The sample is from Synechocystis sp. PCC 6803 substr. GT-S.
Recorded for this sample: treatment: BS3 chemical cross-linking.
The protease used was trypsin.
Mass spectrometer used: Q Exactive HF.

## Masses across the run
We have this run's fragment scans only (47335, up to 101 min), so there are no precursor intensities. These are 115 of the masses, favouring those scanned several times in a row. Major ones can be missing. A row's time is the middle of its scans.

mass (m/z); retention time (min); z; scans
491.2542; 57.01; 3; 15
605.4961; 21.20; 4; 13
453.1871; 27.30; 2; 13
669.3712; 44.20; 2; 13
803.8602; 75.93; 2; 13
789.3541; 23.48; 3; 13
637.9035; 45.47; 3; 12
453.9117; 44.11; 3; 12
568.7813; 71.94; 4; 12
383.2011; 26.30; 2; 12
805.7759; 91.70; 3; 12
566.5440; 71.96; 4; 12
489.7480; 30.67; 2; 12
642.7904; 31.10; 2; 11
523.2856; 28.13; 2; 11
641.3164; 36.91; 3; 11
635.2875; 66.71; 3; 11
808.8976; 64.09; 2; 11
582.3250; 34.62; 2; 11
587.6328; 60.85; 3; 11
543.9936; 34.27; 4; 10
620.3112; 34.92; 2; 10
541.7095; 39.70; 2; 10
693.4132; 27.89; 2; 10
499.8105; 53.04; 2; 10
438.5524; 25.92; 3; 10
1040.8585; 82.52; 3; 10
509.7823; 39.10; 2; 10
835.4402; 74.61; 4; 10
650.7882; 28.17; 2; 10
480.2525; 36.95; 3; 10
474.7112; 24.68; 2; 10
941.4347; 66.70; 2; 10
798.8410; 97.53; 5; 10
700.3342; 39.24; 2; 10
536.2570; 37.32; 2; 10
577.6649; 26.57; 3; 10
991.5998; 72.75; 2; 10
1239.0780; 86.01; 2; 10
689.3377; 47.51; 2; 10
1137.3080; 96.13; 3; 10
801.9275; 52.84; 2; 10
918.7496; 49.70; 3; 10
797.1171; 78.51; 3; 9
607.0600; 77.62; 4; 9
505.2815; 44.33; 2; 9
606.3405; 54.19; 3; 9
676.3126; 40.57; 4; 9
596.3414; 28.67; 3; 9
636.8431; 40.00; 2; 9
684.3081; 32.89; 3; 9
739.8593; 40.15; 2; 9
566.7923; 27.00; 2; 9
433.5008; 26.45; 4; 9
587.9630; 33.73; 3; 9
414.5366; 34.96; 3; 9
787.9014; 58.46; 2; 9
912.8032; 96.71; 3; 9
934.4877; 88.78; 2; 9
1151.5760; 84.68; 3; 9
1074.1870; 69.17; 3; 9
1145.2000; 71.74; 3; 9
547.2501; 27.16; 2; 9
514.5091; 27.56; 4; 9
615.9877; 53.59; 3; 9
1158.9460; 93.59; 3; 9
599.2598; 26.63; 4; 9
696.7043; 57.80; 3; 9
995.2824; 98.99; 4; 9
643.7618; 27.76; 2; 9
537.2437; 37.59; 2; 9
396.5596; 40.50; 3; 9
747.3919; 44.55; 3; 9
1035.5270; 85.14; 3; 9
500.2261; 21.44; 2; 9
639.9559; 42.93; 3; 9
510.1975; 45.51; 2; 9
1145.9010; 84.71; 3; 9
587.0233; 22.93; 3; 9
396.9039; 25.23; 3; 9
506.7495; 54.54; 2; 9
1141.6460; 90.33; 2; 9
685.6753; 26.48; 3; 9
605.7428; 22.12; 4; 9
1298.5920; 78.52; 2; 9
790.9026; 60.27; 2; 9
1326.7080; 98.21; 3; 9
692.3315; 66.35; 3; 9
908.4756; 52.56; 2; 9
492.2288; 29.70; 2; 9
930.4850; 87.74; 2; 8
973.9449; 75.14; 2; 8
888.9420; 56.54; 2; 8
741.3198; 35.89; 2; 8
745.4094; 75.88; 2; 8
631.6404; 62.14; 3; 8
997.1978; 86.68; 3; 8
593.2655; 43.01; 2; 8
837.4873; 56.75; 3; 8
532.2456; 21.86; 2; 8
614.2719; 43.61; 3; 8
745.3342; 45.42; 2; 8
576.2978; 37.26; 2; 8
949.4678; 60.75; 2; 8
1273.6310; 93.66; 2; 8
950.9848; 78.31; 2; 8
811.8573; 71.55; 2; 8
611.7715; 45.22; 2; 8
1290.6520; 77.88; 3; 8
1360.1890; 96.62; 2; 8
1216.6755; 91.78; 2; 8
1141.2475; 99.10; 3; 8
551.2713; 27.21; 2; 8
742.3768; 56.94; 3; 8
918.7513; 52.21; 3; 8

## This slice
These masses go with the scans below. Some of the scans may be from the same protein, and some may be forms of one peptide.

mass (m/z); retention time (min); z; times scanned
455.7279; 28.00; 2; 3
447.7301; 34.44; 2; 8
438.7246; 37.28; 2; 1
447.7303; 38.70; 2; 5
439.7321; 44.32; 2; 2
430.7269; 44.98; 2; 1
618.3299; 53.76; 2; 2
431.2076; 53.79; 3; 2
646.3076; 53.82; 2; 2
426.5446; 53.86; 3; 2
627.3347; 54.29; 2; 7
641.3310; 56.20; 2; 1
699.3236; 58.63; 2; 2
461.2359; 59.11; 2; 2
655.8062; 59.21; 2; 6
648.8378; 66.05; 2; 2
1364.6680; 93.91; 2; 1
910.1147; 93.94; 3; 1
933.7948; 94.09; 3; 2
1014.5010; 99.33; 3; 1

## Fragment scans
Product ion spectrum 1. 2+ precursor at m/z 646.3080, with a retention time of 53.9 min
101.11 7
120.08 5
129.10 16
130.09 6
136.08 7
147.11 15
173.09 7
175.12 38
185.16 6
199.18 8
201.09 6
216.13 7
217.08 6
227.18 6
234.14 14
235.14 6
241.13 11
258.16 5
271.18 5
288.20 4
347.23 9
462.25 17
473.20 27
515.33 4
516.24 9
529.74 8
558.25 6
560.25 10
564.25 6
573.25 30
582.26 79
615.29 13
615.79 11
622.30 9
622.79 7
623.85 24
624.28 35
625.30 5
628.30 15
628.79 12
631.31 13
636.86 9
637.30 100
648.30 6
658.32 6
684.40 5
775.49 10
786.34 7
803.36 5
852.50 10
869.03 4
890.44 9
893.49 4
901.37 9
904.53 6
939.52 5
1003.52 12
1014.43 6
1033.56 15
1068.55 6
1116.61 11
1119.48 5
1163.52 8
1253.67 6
Top candidate: STLVIYDDLSK + a calcium ion in place of two protons (+37.947 Da) (site open) (40%)
Assignments:
  101.11 immonium K
  129.10 y1-H2O
  130.09 y1-NH3
  136.08 immonium Y
  147.11 y1
  216.13 y2-H2O
  234.14 y2
  347.23 y3
  462.25 y4
  637.30 p-H2O 2+

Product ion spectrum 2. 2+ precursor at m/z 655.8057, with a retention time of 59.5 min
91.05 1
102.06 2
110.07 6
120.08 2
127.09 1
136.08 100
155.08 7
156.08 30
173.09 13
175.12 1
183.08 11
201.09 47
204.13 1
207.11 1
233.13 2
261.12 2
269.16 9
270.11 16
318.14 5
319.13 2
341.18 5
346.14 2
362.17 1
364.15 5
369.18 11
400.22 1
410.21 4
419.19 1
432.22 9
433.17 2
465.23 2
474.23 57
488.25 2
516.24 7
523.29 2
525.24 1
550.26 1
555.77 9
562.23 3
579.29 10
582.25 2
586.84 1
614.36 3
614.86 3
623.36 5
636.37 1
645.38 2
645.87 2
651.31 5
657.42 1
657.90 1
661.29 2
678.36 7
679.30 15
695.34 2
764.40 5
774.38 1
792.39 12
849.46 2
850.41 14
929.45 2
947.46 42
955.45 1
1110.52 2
Top candidate: EAYPGDVFYIH (99%)
Assignments:
  102.06 a1
  110.07 immonium H
  120.08 immonium F
  127.09 int(PG-CO)
  136.08 immonium Y
  155.08 int(PG)
  156.08 y1
  173.09 a2
  183.08 b2-H2O
  201.09 b2
  233.13 int(YP-CO)
  261.12 int(YP)
  269.16 y2
  270.11 int(PGD)
  318.14 int(YPG)
  346.14 b3-H2O
  362.17 int(DVF)
  364.15 b3
  369.18 int(PGDV)
  410.21 int(VFY)
  419.19 int(GDVF)
  432.22 y3
  433.17 int(YPGD)
  465.23 y8-H2O 2+
  474.23 y8 2+
  516.24 int(PGDVF)
  523.29 int(VFYI)
  555.77 y9 2+
  579.29 y4
  678.36 y5
  850.41 y7
  929.45 y8-H2O
  947.46 y8
  1110.52 y9

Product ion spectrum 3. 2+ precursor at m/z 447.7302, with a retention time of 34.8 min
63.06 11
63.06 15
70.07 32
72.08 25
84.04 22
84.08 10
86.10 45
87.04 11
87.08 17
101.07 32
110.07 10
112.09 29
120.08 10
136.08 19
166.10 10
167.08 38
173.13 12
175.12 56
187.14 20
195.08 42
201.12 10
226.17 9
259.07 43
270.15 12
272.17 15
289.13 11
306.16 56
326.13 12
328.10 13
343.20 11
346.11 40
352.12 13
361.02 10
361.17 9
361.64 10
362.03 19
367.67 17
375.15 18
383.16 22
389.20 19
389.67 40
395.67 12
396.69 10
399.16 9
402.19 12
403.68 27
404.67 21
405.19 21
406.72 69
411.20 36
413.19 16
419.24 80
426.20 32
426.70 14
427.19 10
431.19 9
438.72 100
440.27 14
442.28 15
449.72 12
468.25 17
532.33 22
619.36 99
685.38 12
Top candidate: QM[+15.9949]SLLMR (99%)
Assignments:
  84.04 immonium Q-NH3
  86.10 immonium L/I
  101.07 a1
  112.09 immonium R-NH3
  175.12 y1
  259.07 b2-NH3
  289.13 y2-NH3
  306.16 y2
  346.11 b3-NH3
  419.24 y3
  438.72 p-H2O 2+
  532.33 y4
  619.36 y5

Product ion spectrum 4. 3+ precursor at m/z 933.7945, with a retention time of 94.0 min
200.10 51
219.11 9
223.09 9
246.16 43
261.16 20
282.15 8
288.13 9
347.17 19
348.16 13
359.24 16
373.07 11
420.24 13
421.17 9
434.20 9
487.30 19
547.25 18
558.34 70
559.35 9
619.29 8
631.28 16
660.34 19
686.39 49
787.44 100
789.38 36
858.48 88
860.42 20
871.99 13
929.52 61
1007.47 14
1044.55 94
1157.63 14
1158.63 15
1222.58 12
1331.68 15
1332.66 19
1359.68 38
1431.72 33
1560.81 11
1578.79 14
Top candidate: AQFAELEAFSQFASDLDAATQAQLAR (99%)
Assignments:
  200.10 b2
  219.11 int(FA)
  246.16 y2
  347.17 b3
  348.16 int(FAE)
  359.24 y3
  421.17 int(FASD)
  487.30 y4
  547.25 b5
  558.34 y5
  660.34 b6
  686.39 y6
  787.44 y7
  789.38 b7
  858.48 y8
  860.42 b8
  929.52 y9
  1007.47 b9
  1044.55 y10
  1157.63 y11
  1158.63 y11 iso1
  1222.58 b11
  1359.68 y13

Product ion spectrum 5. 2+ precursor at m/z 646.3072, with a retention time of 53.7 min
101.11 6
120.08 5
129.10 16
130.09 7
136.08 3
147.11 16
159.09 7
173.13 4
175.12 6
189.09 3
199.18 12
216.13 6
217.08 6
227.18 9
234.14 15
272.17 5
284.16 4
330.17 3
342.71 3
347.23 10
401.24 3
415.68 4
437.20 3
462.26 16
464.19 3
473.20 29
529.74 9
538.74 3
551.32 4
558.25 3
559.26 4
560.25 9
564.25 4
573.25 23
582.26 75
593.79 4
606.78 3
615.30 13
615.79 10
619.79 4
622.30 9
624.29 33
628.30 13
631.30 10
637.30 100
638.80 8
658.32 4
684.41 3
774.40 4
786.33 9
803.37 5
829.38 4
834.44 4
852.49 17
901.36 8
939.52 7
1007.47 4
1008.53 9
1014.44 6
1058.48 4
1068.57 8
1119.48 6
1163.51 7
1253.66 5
Top candidate: STLVIYDDLSK + a calcium ion in place of two protons (+37.947 Da) (site open) (90%)
Assignments:
  101.11 immonium K
  129.10 y1-H2O
  130.09 y1-NH3
  136.08 immonium Y
  147.11 y1
  189.09 b2
  216.13 y2-H2O
  234.14 y2
  284.16 b3-H2O
  347.23 y3
  401.24 b4
  462.26 y4
  593.79 y10-H2O 2+
  637.30 p-H2O 2+
  1058.48 b9

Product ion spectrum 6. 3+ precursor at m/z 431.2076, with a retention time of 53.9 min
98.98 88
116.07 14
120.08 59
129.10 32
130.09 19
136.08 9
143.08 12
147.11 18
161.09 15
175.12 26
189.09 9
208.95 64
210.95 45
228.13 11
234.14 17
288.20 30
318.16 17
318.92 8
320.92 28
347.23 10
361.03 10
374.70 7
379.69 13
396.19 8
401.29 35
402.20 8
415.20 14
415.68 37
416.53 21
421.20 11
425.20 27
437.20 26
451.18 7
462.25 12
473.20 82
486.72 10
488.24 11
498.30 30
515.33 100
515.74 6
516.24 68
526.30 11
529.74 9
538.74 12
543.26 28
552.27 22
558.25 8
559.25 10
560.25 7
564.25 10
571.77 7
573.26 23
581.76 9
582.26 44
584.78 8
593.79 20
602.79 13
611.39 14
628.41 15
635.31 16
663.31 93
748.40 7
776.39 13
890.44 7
Same neutral mass as scan 5, in a different charge state and at about the same time. Shared peaks include scan 5's b2, y1, y2, y3 and y4.
Top candidate: STLVIYDDLSK with a calcium ion in place of two protons (+37.947 Da); the site is not settled (90%)
Assignments:
  129.10 y1-H2O
  130.09 y1-NH3
  136.08 immonium Y
  147.11 y1
  161.09 a2
  189.09 b2
  234.14 y2
  347.23 y3
  402.20 y10 3+
  425.20 p-H2O 3+
  462.25 y4
  486.72 y8-H2O 2+
  543.26 y9-H2O 2+
  552.27 y9 2+
  593.79 y10-H2O 2+
  602.79 y10 2+

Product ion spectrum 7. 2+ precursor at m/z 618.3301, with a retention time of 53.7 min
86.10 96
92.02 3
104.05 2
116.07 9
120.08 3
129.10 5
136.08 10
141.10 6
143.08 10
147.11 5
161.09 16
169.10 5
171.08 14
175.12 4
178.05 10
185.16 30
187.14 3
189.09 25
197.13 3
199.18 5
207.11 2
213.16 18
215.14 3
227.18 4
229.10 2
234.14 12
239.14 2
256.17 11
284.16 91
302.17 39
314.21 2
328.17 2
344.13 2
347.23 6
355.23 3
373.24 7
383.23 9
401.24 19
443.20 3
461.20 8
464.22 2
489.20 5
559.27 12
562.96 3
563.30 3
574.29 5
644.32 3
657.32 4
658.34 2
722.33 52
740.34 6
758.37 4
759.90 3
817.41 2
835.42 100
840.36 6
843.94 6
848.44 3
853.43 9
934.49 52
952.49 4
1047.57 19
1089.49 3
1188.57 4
Top candidate: STLVIYD[-18.0106]DLSK (45%); else STLVIYDD[-18.0106]LSK (45%)
The peaks do not settle the modification site.
Assignments, taking the likeliest candidate:
  86.10 immonium L/I
  129.10 y1-H2O
  136.08 immonium Y
  147.11 y1
  161.09 a2
  171.08 b2-H2O
  185.16 int(LV-CO)
  187.14 int(TL-CO)
  189.09 b2
  197.13 int(TL-H2O)
  213.16 int(LV)
  215.14 int(TL)
  234.14 y2
  284.16 b3-H2O
  302.17 b3
  314.21 int(TLV)
  347.23 y3
  373.24 a4
  383.23 b4-H2O
  401.24 b4
  489.20 int(IYD[-18.0106]D)
  559.27 y5
  722.33 y6
  817.41 y7-H2O
  835.42 y7
  934.49 y8
  1047.57 y9

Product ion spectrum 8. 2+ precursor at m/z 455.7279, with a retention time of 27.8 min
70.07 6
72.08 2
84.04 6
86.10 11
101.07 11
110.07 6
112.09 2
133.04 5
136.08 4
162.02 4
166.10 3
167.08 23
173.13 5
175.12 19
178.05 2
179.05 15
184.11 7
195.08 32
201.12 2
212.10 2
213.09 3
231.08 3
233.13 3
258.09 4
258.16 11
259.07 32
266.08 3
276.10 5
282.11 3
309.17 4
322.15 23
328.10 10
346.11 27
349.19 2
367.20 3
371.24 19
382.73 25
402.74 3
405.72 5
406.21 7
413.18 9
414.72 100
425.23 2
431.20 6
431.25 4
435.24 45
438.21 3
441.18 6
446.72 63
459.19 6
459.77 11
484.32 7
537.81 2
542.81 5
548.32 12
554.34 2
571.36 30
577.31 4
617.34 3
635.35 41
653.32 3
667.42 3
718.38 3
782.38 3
Against scan 3, the neutral mass is about 16.00 Da heavier. Recurring here: scan 3's y1. Moved by the same mass: scan 3's y2 to 322.15, y3 to 435.24, y4 to 548.32, y5 to 635.35.
Top candidate: QM[+15.9949]SLLM[+15.9949]R (99%)
Assignments:
  84.04 immonium Q-NH3
  86.10 immonium L/I
  101.07 a1
  112.09 immonium R-NH3
  173.13 int(SL-CO)
  175.12 y1
  201.12 int(SL)
  212.10 b2-CH4SO
  258.09 b2-H2O
  258.16 y2-CH4SO
  259.07 b2-NH3
  276.10 b2
  309.17 y5-H2O 2+
  322.15 y2
  346.11 b3-NH3
  371.24 y3-CH4SO
  435.24 y3
  446.72 p-H2O 2+
  459.19 b4-NH3
  484.32 y4-CH4SO
  548.32 y4
  571.36 y5-CH4SO
  617.34 y5-H2O
  635.35 y5

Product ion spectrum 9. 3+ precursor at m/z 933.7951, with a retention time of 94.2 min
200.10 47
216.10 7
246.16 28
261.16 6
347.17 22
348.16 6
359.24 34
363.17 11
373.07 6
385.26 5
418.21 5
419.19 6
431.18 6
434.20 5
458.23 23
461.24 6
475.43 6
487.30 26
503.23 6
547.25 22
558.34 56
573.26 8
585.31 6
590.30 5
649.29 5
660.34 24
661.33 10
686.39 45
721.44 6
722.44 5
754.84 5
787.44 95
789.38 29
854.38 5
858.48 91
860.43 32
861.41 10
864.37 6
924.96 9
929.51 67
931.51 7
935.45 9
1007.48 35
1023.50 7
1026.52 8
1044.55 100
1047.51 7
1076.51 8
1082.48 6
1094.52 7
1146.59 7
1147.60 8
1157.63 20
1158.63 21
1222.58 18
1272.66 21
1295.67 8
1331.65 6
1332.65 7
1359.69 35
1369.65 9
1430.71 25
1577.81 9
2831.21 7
Same precursor as scan 4 and at about the same time. Shared peaks include that scan's y5, y6, y7, y8, y9, y10, y11 and y13.
Top candidate: AQFAELEAFSQFASDLDAATQAQLAR (99%)
Assignments:
  200.10 b2
  216.10 int(SQ)
  246.16 y2
  347.17 b3
  348.16 int(FAE)
  359.24 y3
  363.17 int(FSQ)
  418.21 b4
  431.18 int(SDLD)
  434.20 int(AFSQ)
  461.24 int(FAEL)
  487.30 y4
  547.25 b5
  558.34 y5
  660.34 b6
  686.39 y6
  787.44 y7
  789.38 b7
  858.48 y8
  860.43 b8
  929.51 y9
  1007.48 b9
  1026.52 y10-H2O
  1044.55 y10
  1076.51 b10-H2O
  1094.52 b10
  1157.63 y11
  1158.63 y11 iso1
  1222.58 b11
  1272.66 y12
  1359.69 y13
  1369.65 b12
  1430.71 y14
  1577.81 y15

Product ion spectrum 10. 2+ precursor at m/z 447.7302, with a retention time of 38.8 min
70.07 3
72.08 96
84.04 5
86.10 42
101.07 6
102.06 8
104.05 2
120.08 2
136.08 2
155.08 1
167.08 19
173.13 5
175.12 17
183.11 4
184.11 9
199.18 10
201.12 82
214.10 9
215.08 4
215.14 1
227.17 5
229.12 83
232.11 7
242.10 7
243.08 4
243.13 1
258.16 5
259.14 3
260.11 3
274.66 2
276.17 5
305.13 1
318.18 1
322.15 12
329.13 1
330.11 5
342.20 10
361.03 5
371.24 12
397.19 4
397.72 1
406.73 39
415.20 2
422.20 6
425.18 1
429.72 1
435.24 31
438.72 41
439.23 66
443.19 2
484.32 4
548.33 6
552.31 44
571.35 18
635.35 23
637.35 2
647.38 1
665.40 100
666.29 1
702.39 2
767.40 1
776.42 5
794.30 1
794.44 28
Relative to scan 8, this peptide measures about 16.00 Da lighter. Recurring here: that scan's y1, y2, y3, y4 and y5. Moved by the same mass: that scan's b2 to 260.11.
Top candidate: QMSLLM[+15.9949]R (99%)
Assignments:
  84.04 immonium Q-NH3
  86.10 immonium L/I
  101.07 a1
  104.05 immonium M
  175.12 y1
  232.11 a2
  242.10 b2-H2O
  243.08 b2-NH3
  258.16 y2-CH4SO
  260.11 b2
  274.66 y4 2+
  305.13 y2-NH3
  318.18 y5 2+
  322.15 y2
  329.13 b3-H2O
  330.11 b3-NH3
  371.24 y3-CH4SO
  435.24 y3
  438.72 p-H2O 2+
  443.19 b4-NH3
  484.32 y4-CH4SO
  548.33 y4
  571.35 y5-CH4SO
  635.35 y5
  702.39 y6-CH4SO
Probable co-eluting peptide: VELIYTR [z=2] - b2 229.12, y2 276.17, b3 342.20, y3 439.23, y4 552.31, y5 665.40, y6 794.44

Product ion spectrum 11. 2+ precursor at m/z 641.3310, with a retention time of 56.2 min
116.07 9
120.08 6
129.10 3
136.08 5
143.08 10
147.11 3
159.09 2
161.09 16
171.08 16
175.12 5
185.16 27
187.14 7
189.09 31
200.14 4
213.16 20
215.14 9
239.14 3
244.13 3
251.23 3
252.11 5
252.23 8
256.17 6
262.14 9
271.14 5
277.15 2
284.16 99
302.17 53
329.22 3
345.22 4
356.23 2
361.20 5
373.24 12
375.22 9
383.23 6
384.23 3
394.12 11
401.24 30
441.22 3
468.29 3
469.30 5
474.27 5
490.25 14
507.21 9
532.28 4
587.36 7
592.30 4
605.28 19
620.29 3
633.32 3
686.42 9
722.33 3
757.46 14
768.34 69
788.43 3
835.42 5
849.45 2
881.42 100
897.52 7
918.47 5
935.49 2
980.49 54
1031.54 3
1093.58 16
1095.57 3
Compared with scan 5, this peptide measures about 9.95 Da lighter. Shared peaks include scan 5's b2, b4 and y1.
Top candidate: STLVIYDDLS[+27.9949]K (90%)
Assignments:
  129.10 y1-H2O
  136.08 immonium Y
  147.11 y1
  161.09 a2
  171.08 b2-H2O
  185.16 int(LV-CO)
  187.14 int(TL-CO)
  189.09 b2
  213.16 int(LV)
  215.14 int(TL)
  244.13 y2-H2O
  262.14 y2
  277.15 int(IY)
  284.16 b3-H2O
  302.17 b3
  373.24 a4
  375.22 y3
  383.23 b4-H2O
  394.12 int(YDD)
  401.24 b4
  441.22 y7 2+
  490.25 y4
  507.21 int(IYDD)
  605.28 y5
  768.34 y6
  881.42 y7
  980.49 y8
  1093.58 y9

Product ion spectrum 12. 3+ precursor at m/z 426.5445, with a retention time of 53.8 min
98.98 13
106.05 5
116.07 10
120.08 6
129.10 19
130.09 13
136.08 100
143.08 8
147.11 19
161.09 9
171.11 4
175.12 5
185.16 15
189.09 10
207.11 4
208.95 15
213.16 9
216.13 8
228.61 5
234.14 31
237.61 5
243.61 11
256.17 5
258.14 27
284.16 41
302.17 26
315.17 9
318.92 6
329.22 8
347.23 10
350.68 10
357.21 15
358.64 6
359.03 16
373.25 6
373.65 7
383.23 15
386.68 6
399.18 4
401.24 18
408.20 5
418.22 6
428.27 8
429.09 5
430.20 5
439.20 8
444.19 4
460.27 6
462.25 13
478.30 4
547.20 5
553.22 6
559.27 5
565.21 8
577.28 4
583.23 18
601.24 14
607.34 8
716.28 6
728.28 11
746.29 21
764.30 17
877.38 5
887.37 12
Compared with scan 11, this peptide measures about 4.04 Da lighter. Shared peaks include that scan's b2, b3, b4 and y1. Shifted by that mass, divided by the ion's charge: that scan's y5 to 601.24, y6 to 764.30, y7 to 877.38, y7 2+ to 439.20.
Top candidate: STLVIYDDLSK + an aluminium ion in place of three protons (+23.958 Da) (site open) (90%)
Assignments:
  129.10 y1-H2O
  130.09 y1-NH3
  136.08 immonium Y
  147.11 y1
  161.09 a2
  185.16 int(LV-CO)
  189.09 b2
  213.16 int(LV)
  216.13 y2-H2O
  234.14 y2
  243.61 y4 2+
  284.16 b3-H2O
  302.17 b3
  329.22 y3-H2O
  347.23 y3
  373.25 a4
  373.65 y6-H2O 2+
  383.23 b4-H2O
  401.24 b4
  430.20 y7-H2O 2+
  439.20 y7 2+
  583.23 y5-H2O
  601.24 y5
  746.29 y6-H2O
  764.30 y6
  877.38 y7

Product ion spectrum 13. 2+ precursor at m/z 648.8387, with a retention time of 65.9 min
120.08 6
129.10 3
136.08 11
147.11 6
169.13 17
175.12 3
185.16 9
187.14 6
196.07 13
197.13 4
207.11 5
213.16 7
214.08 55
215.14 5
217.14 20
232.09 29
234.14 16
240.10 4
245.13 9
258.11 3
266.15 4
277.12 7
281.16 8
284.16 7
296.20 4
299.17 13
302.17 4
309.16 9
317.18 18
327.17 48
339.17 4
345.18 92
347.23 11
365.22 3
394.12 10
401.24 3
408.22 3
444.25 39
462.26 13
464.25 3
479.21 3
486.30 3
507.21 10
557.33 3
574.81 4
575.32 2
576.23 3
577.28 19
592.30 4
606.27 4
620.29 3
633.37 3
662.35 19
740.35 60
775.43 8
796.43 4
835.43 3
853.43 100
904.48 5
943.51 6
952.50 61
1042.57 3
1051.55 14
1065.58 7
Compared with scan 6, this peptide measures about 5.06 Da heavier. The peaks in common include that scan's y1, y2, y3 and y4.
Top candidate: [+43.0058]-STLVIYDDLSK (90%)
Assignments:
  129.10 y1-H2O
  136.08 immonium Y
  147.11 y1
  185.16 int(LV-CO)
  187.14 int(TL-CO)
  197.13 int(TL-H2O)
  213.16 int(LV)
  214.08 b2-H2O
  215.14 int(TL)
  232.09 b2
  234.14 y2
  317.18 a3
  327.17 b3-H2O
  345.18 b3
  347.23 y3
  394.12 int(YDD)
  444.25 b4
  462.26 y4
  507.21 int(IYDD)
  557.33 b5
  574.81 y10-H2O 2+
  577.28 y5
  740.35 y6
  853.43 y7
  952.50 y8
  1065.58 y9

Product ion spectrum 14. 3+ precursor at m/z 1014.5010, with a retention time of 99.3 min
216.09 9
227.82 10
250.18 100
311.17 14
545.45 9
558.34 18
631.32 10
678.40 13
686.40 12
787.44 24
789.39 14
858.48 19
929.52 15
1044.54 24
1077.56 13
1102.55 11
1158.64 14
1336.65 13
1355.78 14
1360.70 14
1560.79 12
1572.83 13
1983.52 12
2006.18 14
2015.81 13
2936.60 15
Compared with scan 9, this peptide measures about 242.12 Da heavier. The peaks in common include scan 9's y5, y6, y7, y8, y9 and y10. Moved by the same mass: that scan's b5 to 789.39 (b7 here), b8 to 1102.55 (b10 here), b10 to 1336.65 (b12 here).
Top candidate: ELAQFAELEAFSQFASDLDAATQAQLAR (90%)
Assignments:
  558.34 y5
  686.40 y6
  787.44 y7
  789.39 b7
  858.48 y8
  929.52 y9
  1044.54 y10
  1102.55 b10
  1336.65 b12

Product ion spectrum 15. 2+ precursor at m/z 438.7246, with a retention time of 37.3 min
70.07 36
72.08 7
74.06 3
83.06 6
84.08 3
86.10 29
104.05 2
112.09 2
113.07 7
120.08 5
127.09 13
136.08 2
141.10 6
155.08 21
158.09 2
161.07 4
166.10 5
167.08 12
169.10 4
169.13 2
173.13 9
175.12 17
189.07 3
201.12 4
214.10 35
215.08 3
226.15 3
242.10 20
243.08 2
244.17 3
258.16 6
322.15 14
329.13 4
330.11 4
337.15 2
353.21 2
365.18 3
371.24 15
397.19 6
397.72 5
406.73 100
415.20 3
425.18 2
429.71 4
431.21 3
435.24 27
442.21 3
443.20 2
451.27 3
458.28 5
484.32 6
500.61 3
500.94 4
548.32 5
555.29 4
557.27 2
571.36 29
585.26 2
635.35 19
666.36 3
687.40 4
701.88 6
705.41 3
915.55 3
Top candidate: QMS[-18.0106]LLM[+15.9949]R (30%)
Assignments:
  86.10 immonium L/I
  104.05 immonium M
  112.09 immonium R-NH3
  158.09 y1-NH3
  175.12 y1
  242.10 b2-H2O
  243.08 b2-NH3
  258.16 y2-CH4SO
  322.15 y2
  329.13 b3
  371.24 y3-CH4SO
  406.73 p-CH4SO 2+
  425.18 b4-NH3
  429.71 p-H2O 2+
  435.24 y3
  442.21 b4
  484.32 y4-CH4SO
  548.32 y4
  555.29 b5

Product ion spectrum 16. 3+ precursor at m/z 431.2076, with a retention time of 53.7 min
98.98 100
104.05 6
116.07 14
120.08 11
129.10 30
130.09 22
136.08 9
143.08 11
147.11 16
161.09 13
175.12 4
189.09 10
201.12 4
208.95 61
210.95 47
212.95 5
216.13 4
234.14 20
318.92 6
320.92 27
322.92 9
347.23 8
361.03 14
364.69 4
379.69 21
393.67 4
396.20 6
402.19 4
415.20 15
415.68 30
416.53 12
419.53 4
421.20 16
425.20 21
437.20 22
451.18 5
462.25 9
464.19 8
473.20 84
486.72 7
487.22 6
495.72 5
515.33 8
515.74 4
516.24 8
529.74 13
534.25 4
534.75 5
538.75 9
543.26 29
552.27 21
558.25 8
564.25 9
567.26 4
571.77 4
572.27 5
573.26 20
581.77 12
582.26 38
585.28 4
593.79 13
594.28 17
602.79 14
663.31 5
Same precursor as scan 6 and at about the same time. Shared peaks include scan 6's b2, y1, y2, y3, y4, y9 2+, y10 2+ and y10 3+.
Top candidate: STLVIYDDLSK + a calcium ion in place of two protons (+37.947 Da) (site open) (90%)
Assignments:
  129.10 y1-H2O
  130.09 y1-NH3
  136.08 immonium Y
  147.11 y1
  161.09 a2
  189.09 b2
  216.13 y2-H2O
  234.14 y2
  347.23 y3
  402.19 y10 3+
  425.20 p-H2O 3+
  462.25 y4
  486.72 y8-H2O 2+
  487.22 y8-NH3 2+
  495.72 y8 2+
  543.26 y9-H2O 2+
  552.27 y9 2+
  593.79 y10-H2O 2+
  594.28 y10-NH3 2+
  602.79 y10 2+

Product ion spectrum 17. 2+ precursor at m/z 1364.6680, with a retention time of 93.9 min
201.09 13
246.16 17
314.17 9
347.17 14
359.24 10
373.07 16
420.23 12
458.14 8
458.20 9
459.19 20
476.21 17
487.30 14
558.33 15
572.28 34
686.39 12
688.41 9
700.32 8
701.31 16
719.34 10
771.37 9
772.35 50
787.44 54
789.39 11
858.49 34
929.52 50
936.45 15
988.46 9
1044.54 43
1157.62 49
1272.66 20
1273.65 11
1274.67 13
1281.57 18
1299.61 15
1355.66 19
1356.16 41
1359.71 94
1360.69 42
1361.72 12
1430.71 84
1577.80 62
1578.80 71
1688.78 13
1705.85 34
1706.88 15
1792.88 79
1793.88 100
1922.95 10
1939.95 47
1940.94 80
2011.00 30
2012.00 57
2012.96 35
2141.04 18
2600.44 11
Against scan 4, this peptide measures about 71.04 Da lighter. Shared peaks include scan 4's y5, y6, y7, y8, y9, y10, y11 and y13. Shifted by that mass: that scan's b5 to 476.21 (b4 here), b8 to 789.39 (b7 here), b9 to 936.45 (b8 here).
Top candidate: QFAELEAFSQFASDLDAATQAQLAR (99%)
Assignments:
  201.09 int(AE)
  246.16 y2
  314.17 int(AEL)
  347.17 b3
  359.24 y3
  458.20 b4-H2O
  459.19 b4-NH3
  476.21 b4
  487.30 y4
  558.33 y5
  572.28 b5-NH3
  686.39 y6
  700.32 b6-H2O
  701.31 b6-NH3
  771.37 b7-H2O
  772.35 b7-NH3
  787.44 y7
  789.39 b7
  858.49 y8
  929.52 y9
  936.45 b8
  1044.54 y10
  1157.62 y11
  1272.66 y12
  1281.57 b11-NH3
  1355.66 p-H2O 2+
  1356.16 p-NH3 2+
  1359.71 y13
  1430.71 y14
  1577.80 y15
  1578.80 y15 iso1
  1705.85 y16
  1792.88 y17
  1793.88 y17 iso1
  1922.95 y18-NH3
  1939.95 y18
  1940.94 y18 iso1
  2011.00 y19
  2012.00 y19 iso1

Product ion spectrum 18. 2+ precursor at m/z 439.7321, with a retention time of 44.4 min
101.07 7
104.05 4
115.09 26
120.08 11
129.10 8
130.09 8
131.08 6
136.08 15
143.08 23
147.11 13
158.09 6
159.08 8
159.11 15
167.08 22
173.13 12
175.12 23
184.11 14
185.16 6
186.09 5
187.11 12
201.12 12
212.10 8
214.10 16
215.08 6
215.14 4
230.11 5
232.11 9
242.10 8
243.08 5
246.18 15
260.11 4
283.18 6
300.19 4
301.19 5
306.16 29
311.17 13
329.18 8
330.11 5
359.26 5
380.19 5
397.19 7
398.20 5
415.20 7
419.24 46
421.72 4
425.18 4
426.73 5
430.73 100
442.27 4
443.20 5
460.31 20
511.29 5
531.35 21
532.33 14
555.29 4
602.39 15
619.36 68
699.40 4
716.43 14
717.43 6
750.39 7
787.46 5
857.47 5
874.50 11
Against scan 3, this peptide measures about 16.00 Da lighter. Recurring here: scan 3's y1, y2, y3, y4 and y5.
Top candidate: QMSLLMR (99%)
Assignments:
  101.07 a1
  104.05 immonium M
  158.09 y1-NH3
  173.13 int(SL-CO)
  175.12 y1
  201.12 int(SL)
  232.11 a2
  242.10 b2-H2O
  243.08 b2-NH3
  260.11 b2
  306.16 y2
  330.11 b3-NH3
  419.24 y3
  430.73 p-H2O 2+
  443.20 b4-NH3
  532.33 y4
  555.29 b5-H2O
  619.36 y5
  750.39 y6
Probable co-eluting peptide: AASVISANAATIVK [z=3] - b2 143.08, y1 147.11, b3 230.11, y2 246.18, b4 329.18, y3 359.26, b5 442.27, y4 460.31, y5 531.35, y6 602.39, y7 716.43, y9 874.50

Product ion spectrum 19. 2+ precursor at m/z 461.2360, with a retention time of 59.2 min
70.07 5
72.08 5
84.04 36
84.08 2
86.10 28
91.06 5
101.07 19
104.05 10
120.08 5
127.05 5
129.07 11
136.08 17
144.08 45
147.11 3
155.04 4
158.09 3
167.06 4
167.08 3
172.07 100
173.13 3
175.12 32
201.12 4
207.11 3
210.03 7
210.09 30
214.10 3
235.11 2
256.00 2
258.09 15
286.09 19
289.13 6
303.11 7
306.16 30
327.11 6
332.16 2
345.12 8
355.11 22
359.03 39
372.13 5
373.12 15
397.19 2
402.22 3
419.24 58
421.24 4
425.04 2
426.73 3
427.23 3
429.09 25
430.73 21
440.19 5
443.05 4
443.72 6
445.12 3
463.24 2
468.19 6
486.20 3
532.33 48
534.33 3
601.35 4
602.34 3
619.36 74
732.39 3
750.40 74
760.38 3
Against scan 18, the neutral mass is about 43.01 Da heavier. Recurring here: that scan's y1, y2, y3, y4, y5 and y6. Moved by the same mass: scan 18's b2 to 303.11.
Top candidate: [+43.0058]-QMSLLMR (80%)
Assignments:
  84.04 immonium Q-NH3
  86.10 immonium L/I
  101.07 immonium Q
  104.05 immonium M
  144.08 a1
  158.09 y1-NH3
  172.07 b1
  173.13 int(SL-CO)
  175.12 y1
  201.12 int(SL)
  286.09 b2-NH3
  289.13 y2-NH3
  303.11 b2
  306.16 y2
  332.16 int(MSL)
  372.13 b3-H2O
  373.12 b3-NH3
  402.22 y3-NH3
  419.24 y3
  486.20 b4-NH3
  532.33 y4
  601.35 y5-H2O
  619.36 y5
  732.39 y6-H2O
  750.40 y6

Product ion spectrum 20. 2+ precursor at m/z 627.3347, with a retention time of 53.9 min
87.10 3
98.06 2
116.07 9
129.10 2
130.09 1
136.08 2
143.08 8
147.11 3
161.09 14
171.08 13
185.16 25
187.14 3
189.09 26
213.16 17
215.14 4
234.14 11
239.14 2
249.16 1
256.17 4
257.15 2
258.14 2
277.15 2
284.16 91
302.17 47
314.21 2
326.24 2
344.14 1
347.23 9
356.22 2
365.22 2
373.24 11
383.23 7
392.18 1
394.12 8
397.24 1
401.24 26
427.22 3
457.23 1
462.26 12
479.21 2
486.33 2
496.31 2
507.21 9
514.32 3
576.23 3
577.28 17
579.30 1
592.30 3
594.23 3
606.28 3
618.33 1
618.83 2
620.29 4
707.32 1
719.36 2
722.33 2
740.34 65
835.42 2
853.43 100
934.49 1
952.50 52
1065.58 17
Compared with scan 12, the neutral mass is about 23.96 Da lighter. Shared peaks include scan 12's b2, b3, b4, y1, y2 and y3. Shifted by that mass, divided by the ion's charge: that scan's y5 to 577.28, y6 to 740.34, y7 to 853.43, y7 2+ to 427.22.
Top candidate: STLVIYDDLSK (99%)
Assignments:
  129.10 y1-H2O
  130.09 y1-NH3
  136.08 immonium Y
  147.11 y1
  161.09 a2
  171.08 b2-H2O
  185.16 int(LV-CO)
  187.14 int(TL-CO)
  189.09 b2
  213.16 int(LV)
  215.14 int(TL)
  234.14 y2
  249.16 int(IY-CO)
  277.15 int(IY)
  284.16 b3-H2O
  302.17 b3
  314.21 int(TLV)
  326.24 int(LVI)
  344.14 int(DDL)
  347.23 y3
  373.24 a4
  383.23 b4-H2O
  392.18 int(IYD)
  394.12 int(YDD)
  401.24 b4
  427.22 y7 2+
  462.26 y4
  486.33 a5
  496.31 b5-H2O
  507.21 int(IYDD)
  514.32 b5
  577.28 y5
  618.33 p-H2O 2+
  618.83 p-H2O 2+ iso1
  722.33 y6-H2O
  740.34 y6
  835.42 y7-H2O
  853.43 y7
  934.49 y8-H2O
  952.50 y8
  1065.58 y9

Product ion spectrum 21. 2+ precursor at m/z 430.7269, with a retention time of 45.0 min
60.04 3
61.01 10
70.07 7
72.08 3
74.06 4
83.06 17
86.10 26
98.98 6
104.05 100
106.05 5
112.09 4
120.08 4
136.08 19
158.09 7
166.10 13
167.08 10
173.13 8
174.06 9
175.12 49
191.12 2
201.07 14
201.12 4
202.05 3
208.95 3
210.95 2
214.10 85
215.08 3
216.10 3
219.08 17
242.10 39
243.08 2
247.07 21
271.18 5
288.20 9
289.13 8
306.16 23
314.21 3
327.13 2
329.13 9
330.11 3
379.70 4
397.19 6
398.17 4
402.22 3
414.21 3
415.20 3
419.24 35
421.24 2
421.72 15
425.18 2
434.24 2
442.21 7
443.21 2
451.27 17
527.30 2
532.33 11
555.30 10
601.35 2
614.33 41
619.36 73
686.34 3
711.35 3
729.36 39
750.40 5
Top candidate: unknown

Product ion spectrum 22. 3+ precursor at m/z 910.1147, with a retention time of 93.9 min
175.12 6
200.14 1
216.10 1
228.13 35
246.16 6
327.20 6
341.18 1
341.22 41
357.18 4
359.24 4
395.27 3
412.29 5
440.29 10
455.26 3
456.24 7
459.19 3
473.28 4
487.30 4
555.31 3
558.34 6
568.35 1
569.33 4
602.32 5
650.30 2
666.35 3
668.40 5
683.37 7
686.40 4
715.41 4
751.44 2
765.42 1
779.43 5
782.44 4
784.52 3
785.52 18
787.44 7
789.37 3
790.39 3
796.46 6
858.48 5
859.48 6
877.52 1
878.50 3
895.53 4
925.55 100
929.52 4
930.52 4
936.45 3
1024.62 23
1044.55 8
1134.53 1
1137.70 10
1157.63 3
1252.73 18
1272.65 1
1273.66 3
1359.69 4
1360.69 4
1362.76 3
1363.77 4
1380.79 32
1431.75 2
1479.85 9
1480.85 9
The same neutral mass as scan 17, at another charge and at about the same time. The peaks in common include that scan's y6, y7, y8, y9, y10, y11, y12 and y13.
Top candidate: QFAELEAFSQFASDLDAATQAQLAR (90%)
Assignments:
  175.12 y1
  246.16 y2
  359.24 y3
  459.19 b4-NH3
  487.30 y4
  558.34 y5
  686.40 y6
  787.44 y7
  789.37 b7
  858.48 y8
  859.48 y8 iso1
  929.52 y9
  936.45 b8
  1044.55 y10
  1157.63 y11
  1272.65 y12
  1359.69 y13
  1360.69 y13 iso1

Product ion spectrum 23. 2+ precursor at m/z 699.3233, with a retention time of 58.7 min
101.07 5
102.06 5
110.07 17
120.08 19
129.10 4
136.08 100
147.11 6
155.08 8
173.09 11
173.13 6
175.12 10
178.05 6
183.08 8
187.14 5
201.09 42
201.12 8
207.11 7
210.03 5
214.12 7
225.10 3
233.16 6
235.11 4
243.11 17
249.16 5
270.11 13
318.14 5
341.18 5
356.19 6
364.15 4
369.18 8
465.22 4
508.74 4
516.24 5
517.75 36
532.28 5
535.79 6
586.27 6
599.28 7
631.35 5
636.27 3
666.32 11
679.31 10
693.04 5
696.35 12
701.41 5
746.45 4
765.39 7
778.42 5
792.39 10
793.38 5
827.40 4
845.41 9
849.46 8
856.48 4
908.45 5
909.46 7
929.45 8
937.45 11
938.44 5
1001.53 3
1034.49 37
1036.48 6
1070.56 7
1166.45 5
Compared with scan 2, the neutral mass is about 87.04 Da heavier. Shared peaks include scan 2's b2 and b3. Moved by the same mass: scan 2's y1 to 243.11 (y2 here), y2 to 356.19 (y3 here), y4 to 666.32 (y5 here), y5 to 765.39 (y6 here), y7 to 937.45 (y8 here).
Top candidate: EAYPGDVFYIHS (99%)
Assignments:
  102.06 a1
  110.07 immonium H
  120.08 immonium F
  136.08 immonium Y
  155.08 int(PG)
  173.09 a2
  183.08 b2-H2O
  201.09 b2
  207.11 int(AY-CO)
  225.10 y2-H2O
  235.11 int(AY)
  243.11 y2
  270.11 int(PGD)
  318.14 int(YPG)
  356.19 y3
  364.15 b3
  369.18 int(PGDV)
  508.74 y9-H2O 2+
  516.24 int(PGDVF)
  517.75 y9 2+
  599.28 y10 2+
  666.32 y5
  679.31 int(PGDVFY)
  765.39 y6
  937.45 y8
  1034.49 y9

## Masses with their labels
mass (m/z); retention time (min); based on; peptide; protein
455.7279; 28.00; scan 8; QM[+15.9949]SLLM[+15.9949]R; atpA
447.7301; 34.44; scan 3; QM[+15.9949]SLLMR; atpA
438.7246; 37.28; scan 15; QMS[-18.0106]LLM[+15.9949]R (only a guess); atpA, if the peptide is right
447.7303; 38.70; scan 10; QMSLLM[+15.9949]R; atpA
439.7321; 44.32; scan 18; QMSLLMR; atpA
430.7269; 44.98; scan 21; no label; -
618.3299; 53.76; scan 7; STLVIYD[-18.0106]DLSK (site uncertain); atpA
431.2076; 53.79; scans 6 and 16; STLVIYDDLSK plus a calcium ion in place of two protons (+37.947 Da), site not determined; atpA
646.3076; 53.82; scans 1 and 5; STLVIYDDLSK + a calcium ion in place of two protons (+37.947 Da) (site open); atpA
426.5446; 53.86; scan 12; STLVIYDDLSK and an aluminium ion in place of three protons (+23.958 Da), position not fixed by the fragments; atpA
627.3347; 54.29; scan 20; STLVIYDDLSK; atpA
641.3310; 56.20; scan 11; STLVIYDDLS[+27.9949]K; atpA
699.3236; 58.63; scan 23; EAYPGDVFYIHS; atpA
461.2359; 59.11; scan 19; [+43.0058]-QMSLLMR (uncertain); atpA, if the peptide is right
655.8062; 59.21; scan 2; EAYPGDVFYIH; atpA
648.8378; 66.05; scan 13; [+43.0058]-STLVIYDDLSK; atpA
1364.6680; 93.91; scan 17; QFAELEAFSQFASDLDAATQAQLAR; atpA
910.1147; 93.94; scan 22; QFAELEAFSQFASDLDAATQAQLAR; atpA
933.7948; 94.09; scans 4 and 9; AQFAELEAFSQFASDLDAATQAQLAR; atpA
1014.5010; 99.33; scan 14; ELAQFAELEAFSQFASDLDAATQAQLAR; atpA

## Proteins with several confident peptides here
- Scans 2, 3, 4, 5, 6, 7, 8, 9, 10, 11, 12, 13, 14, 16, 17, 18, 20, 22 and 23: 7 peptides of ATP synthase subunit alpha (atpA, P27179). These scans cover residues 256-266, 273-279, 285-296 and 386-413 of its 503 residues. Scans 1, 15 and 19 may belong here too.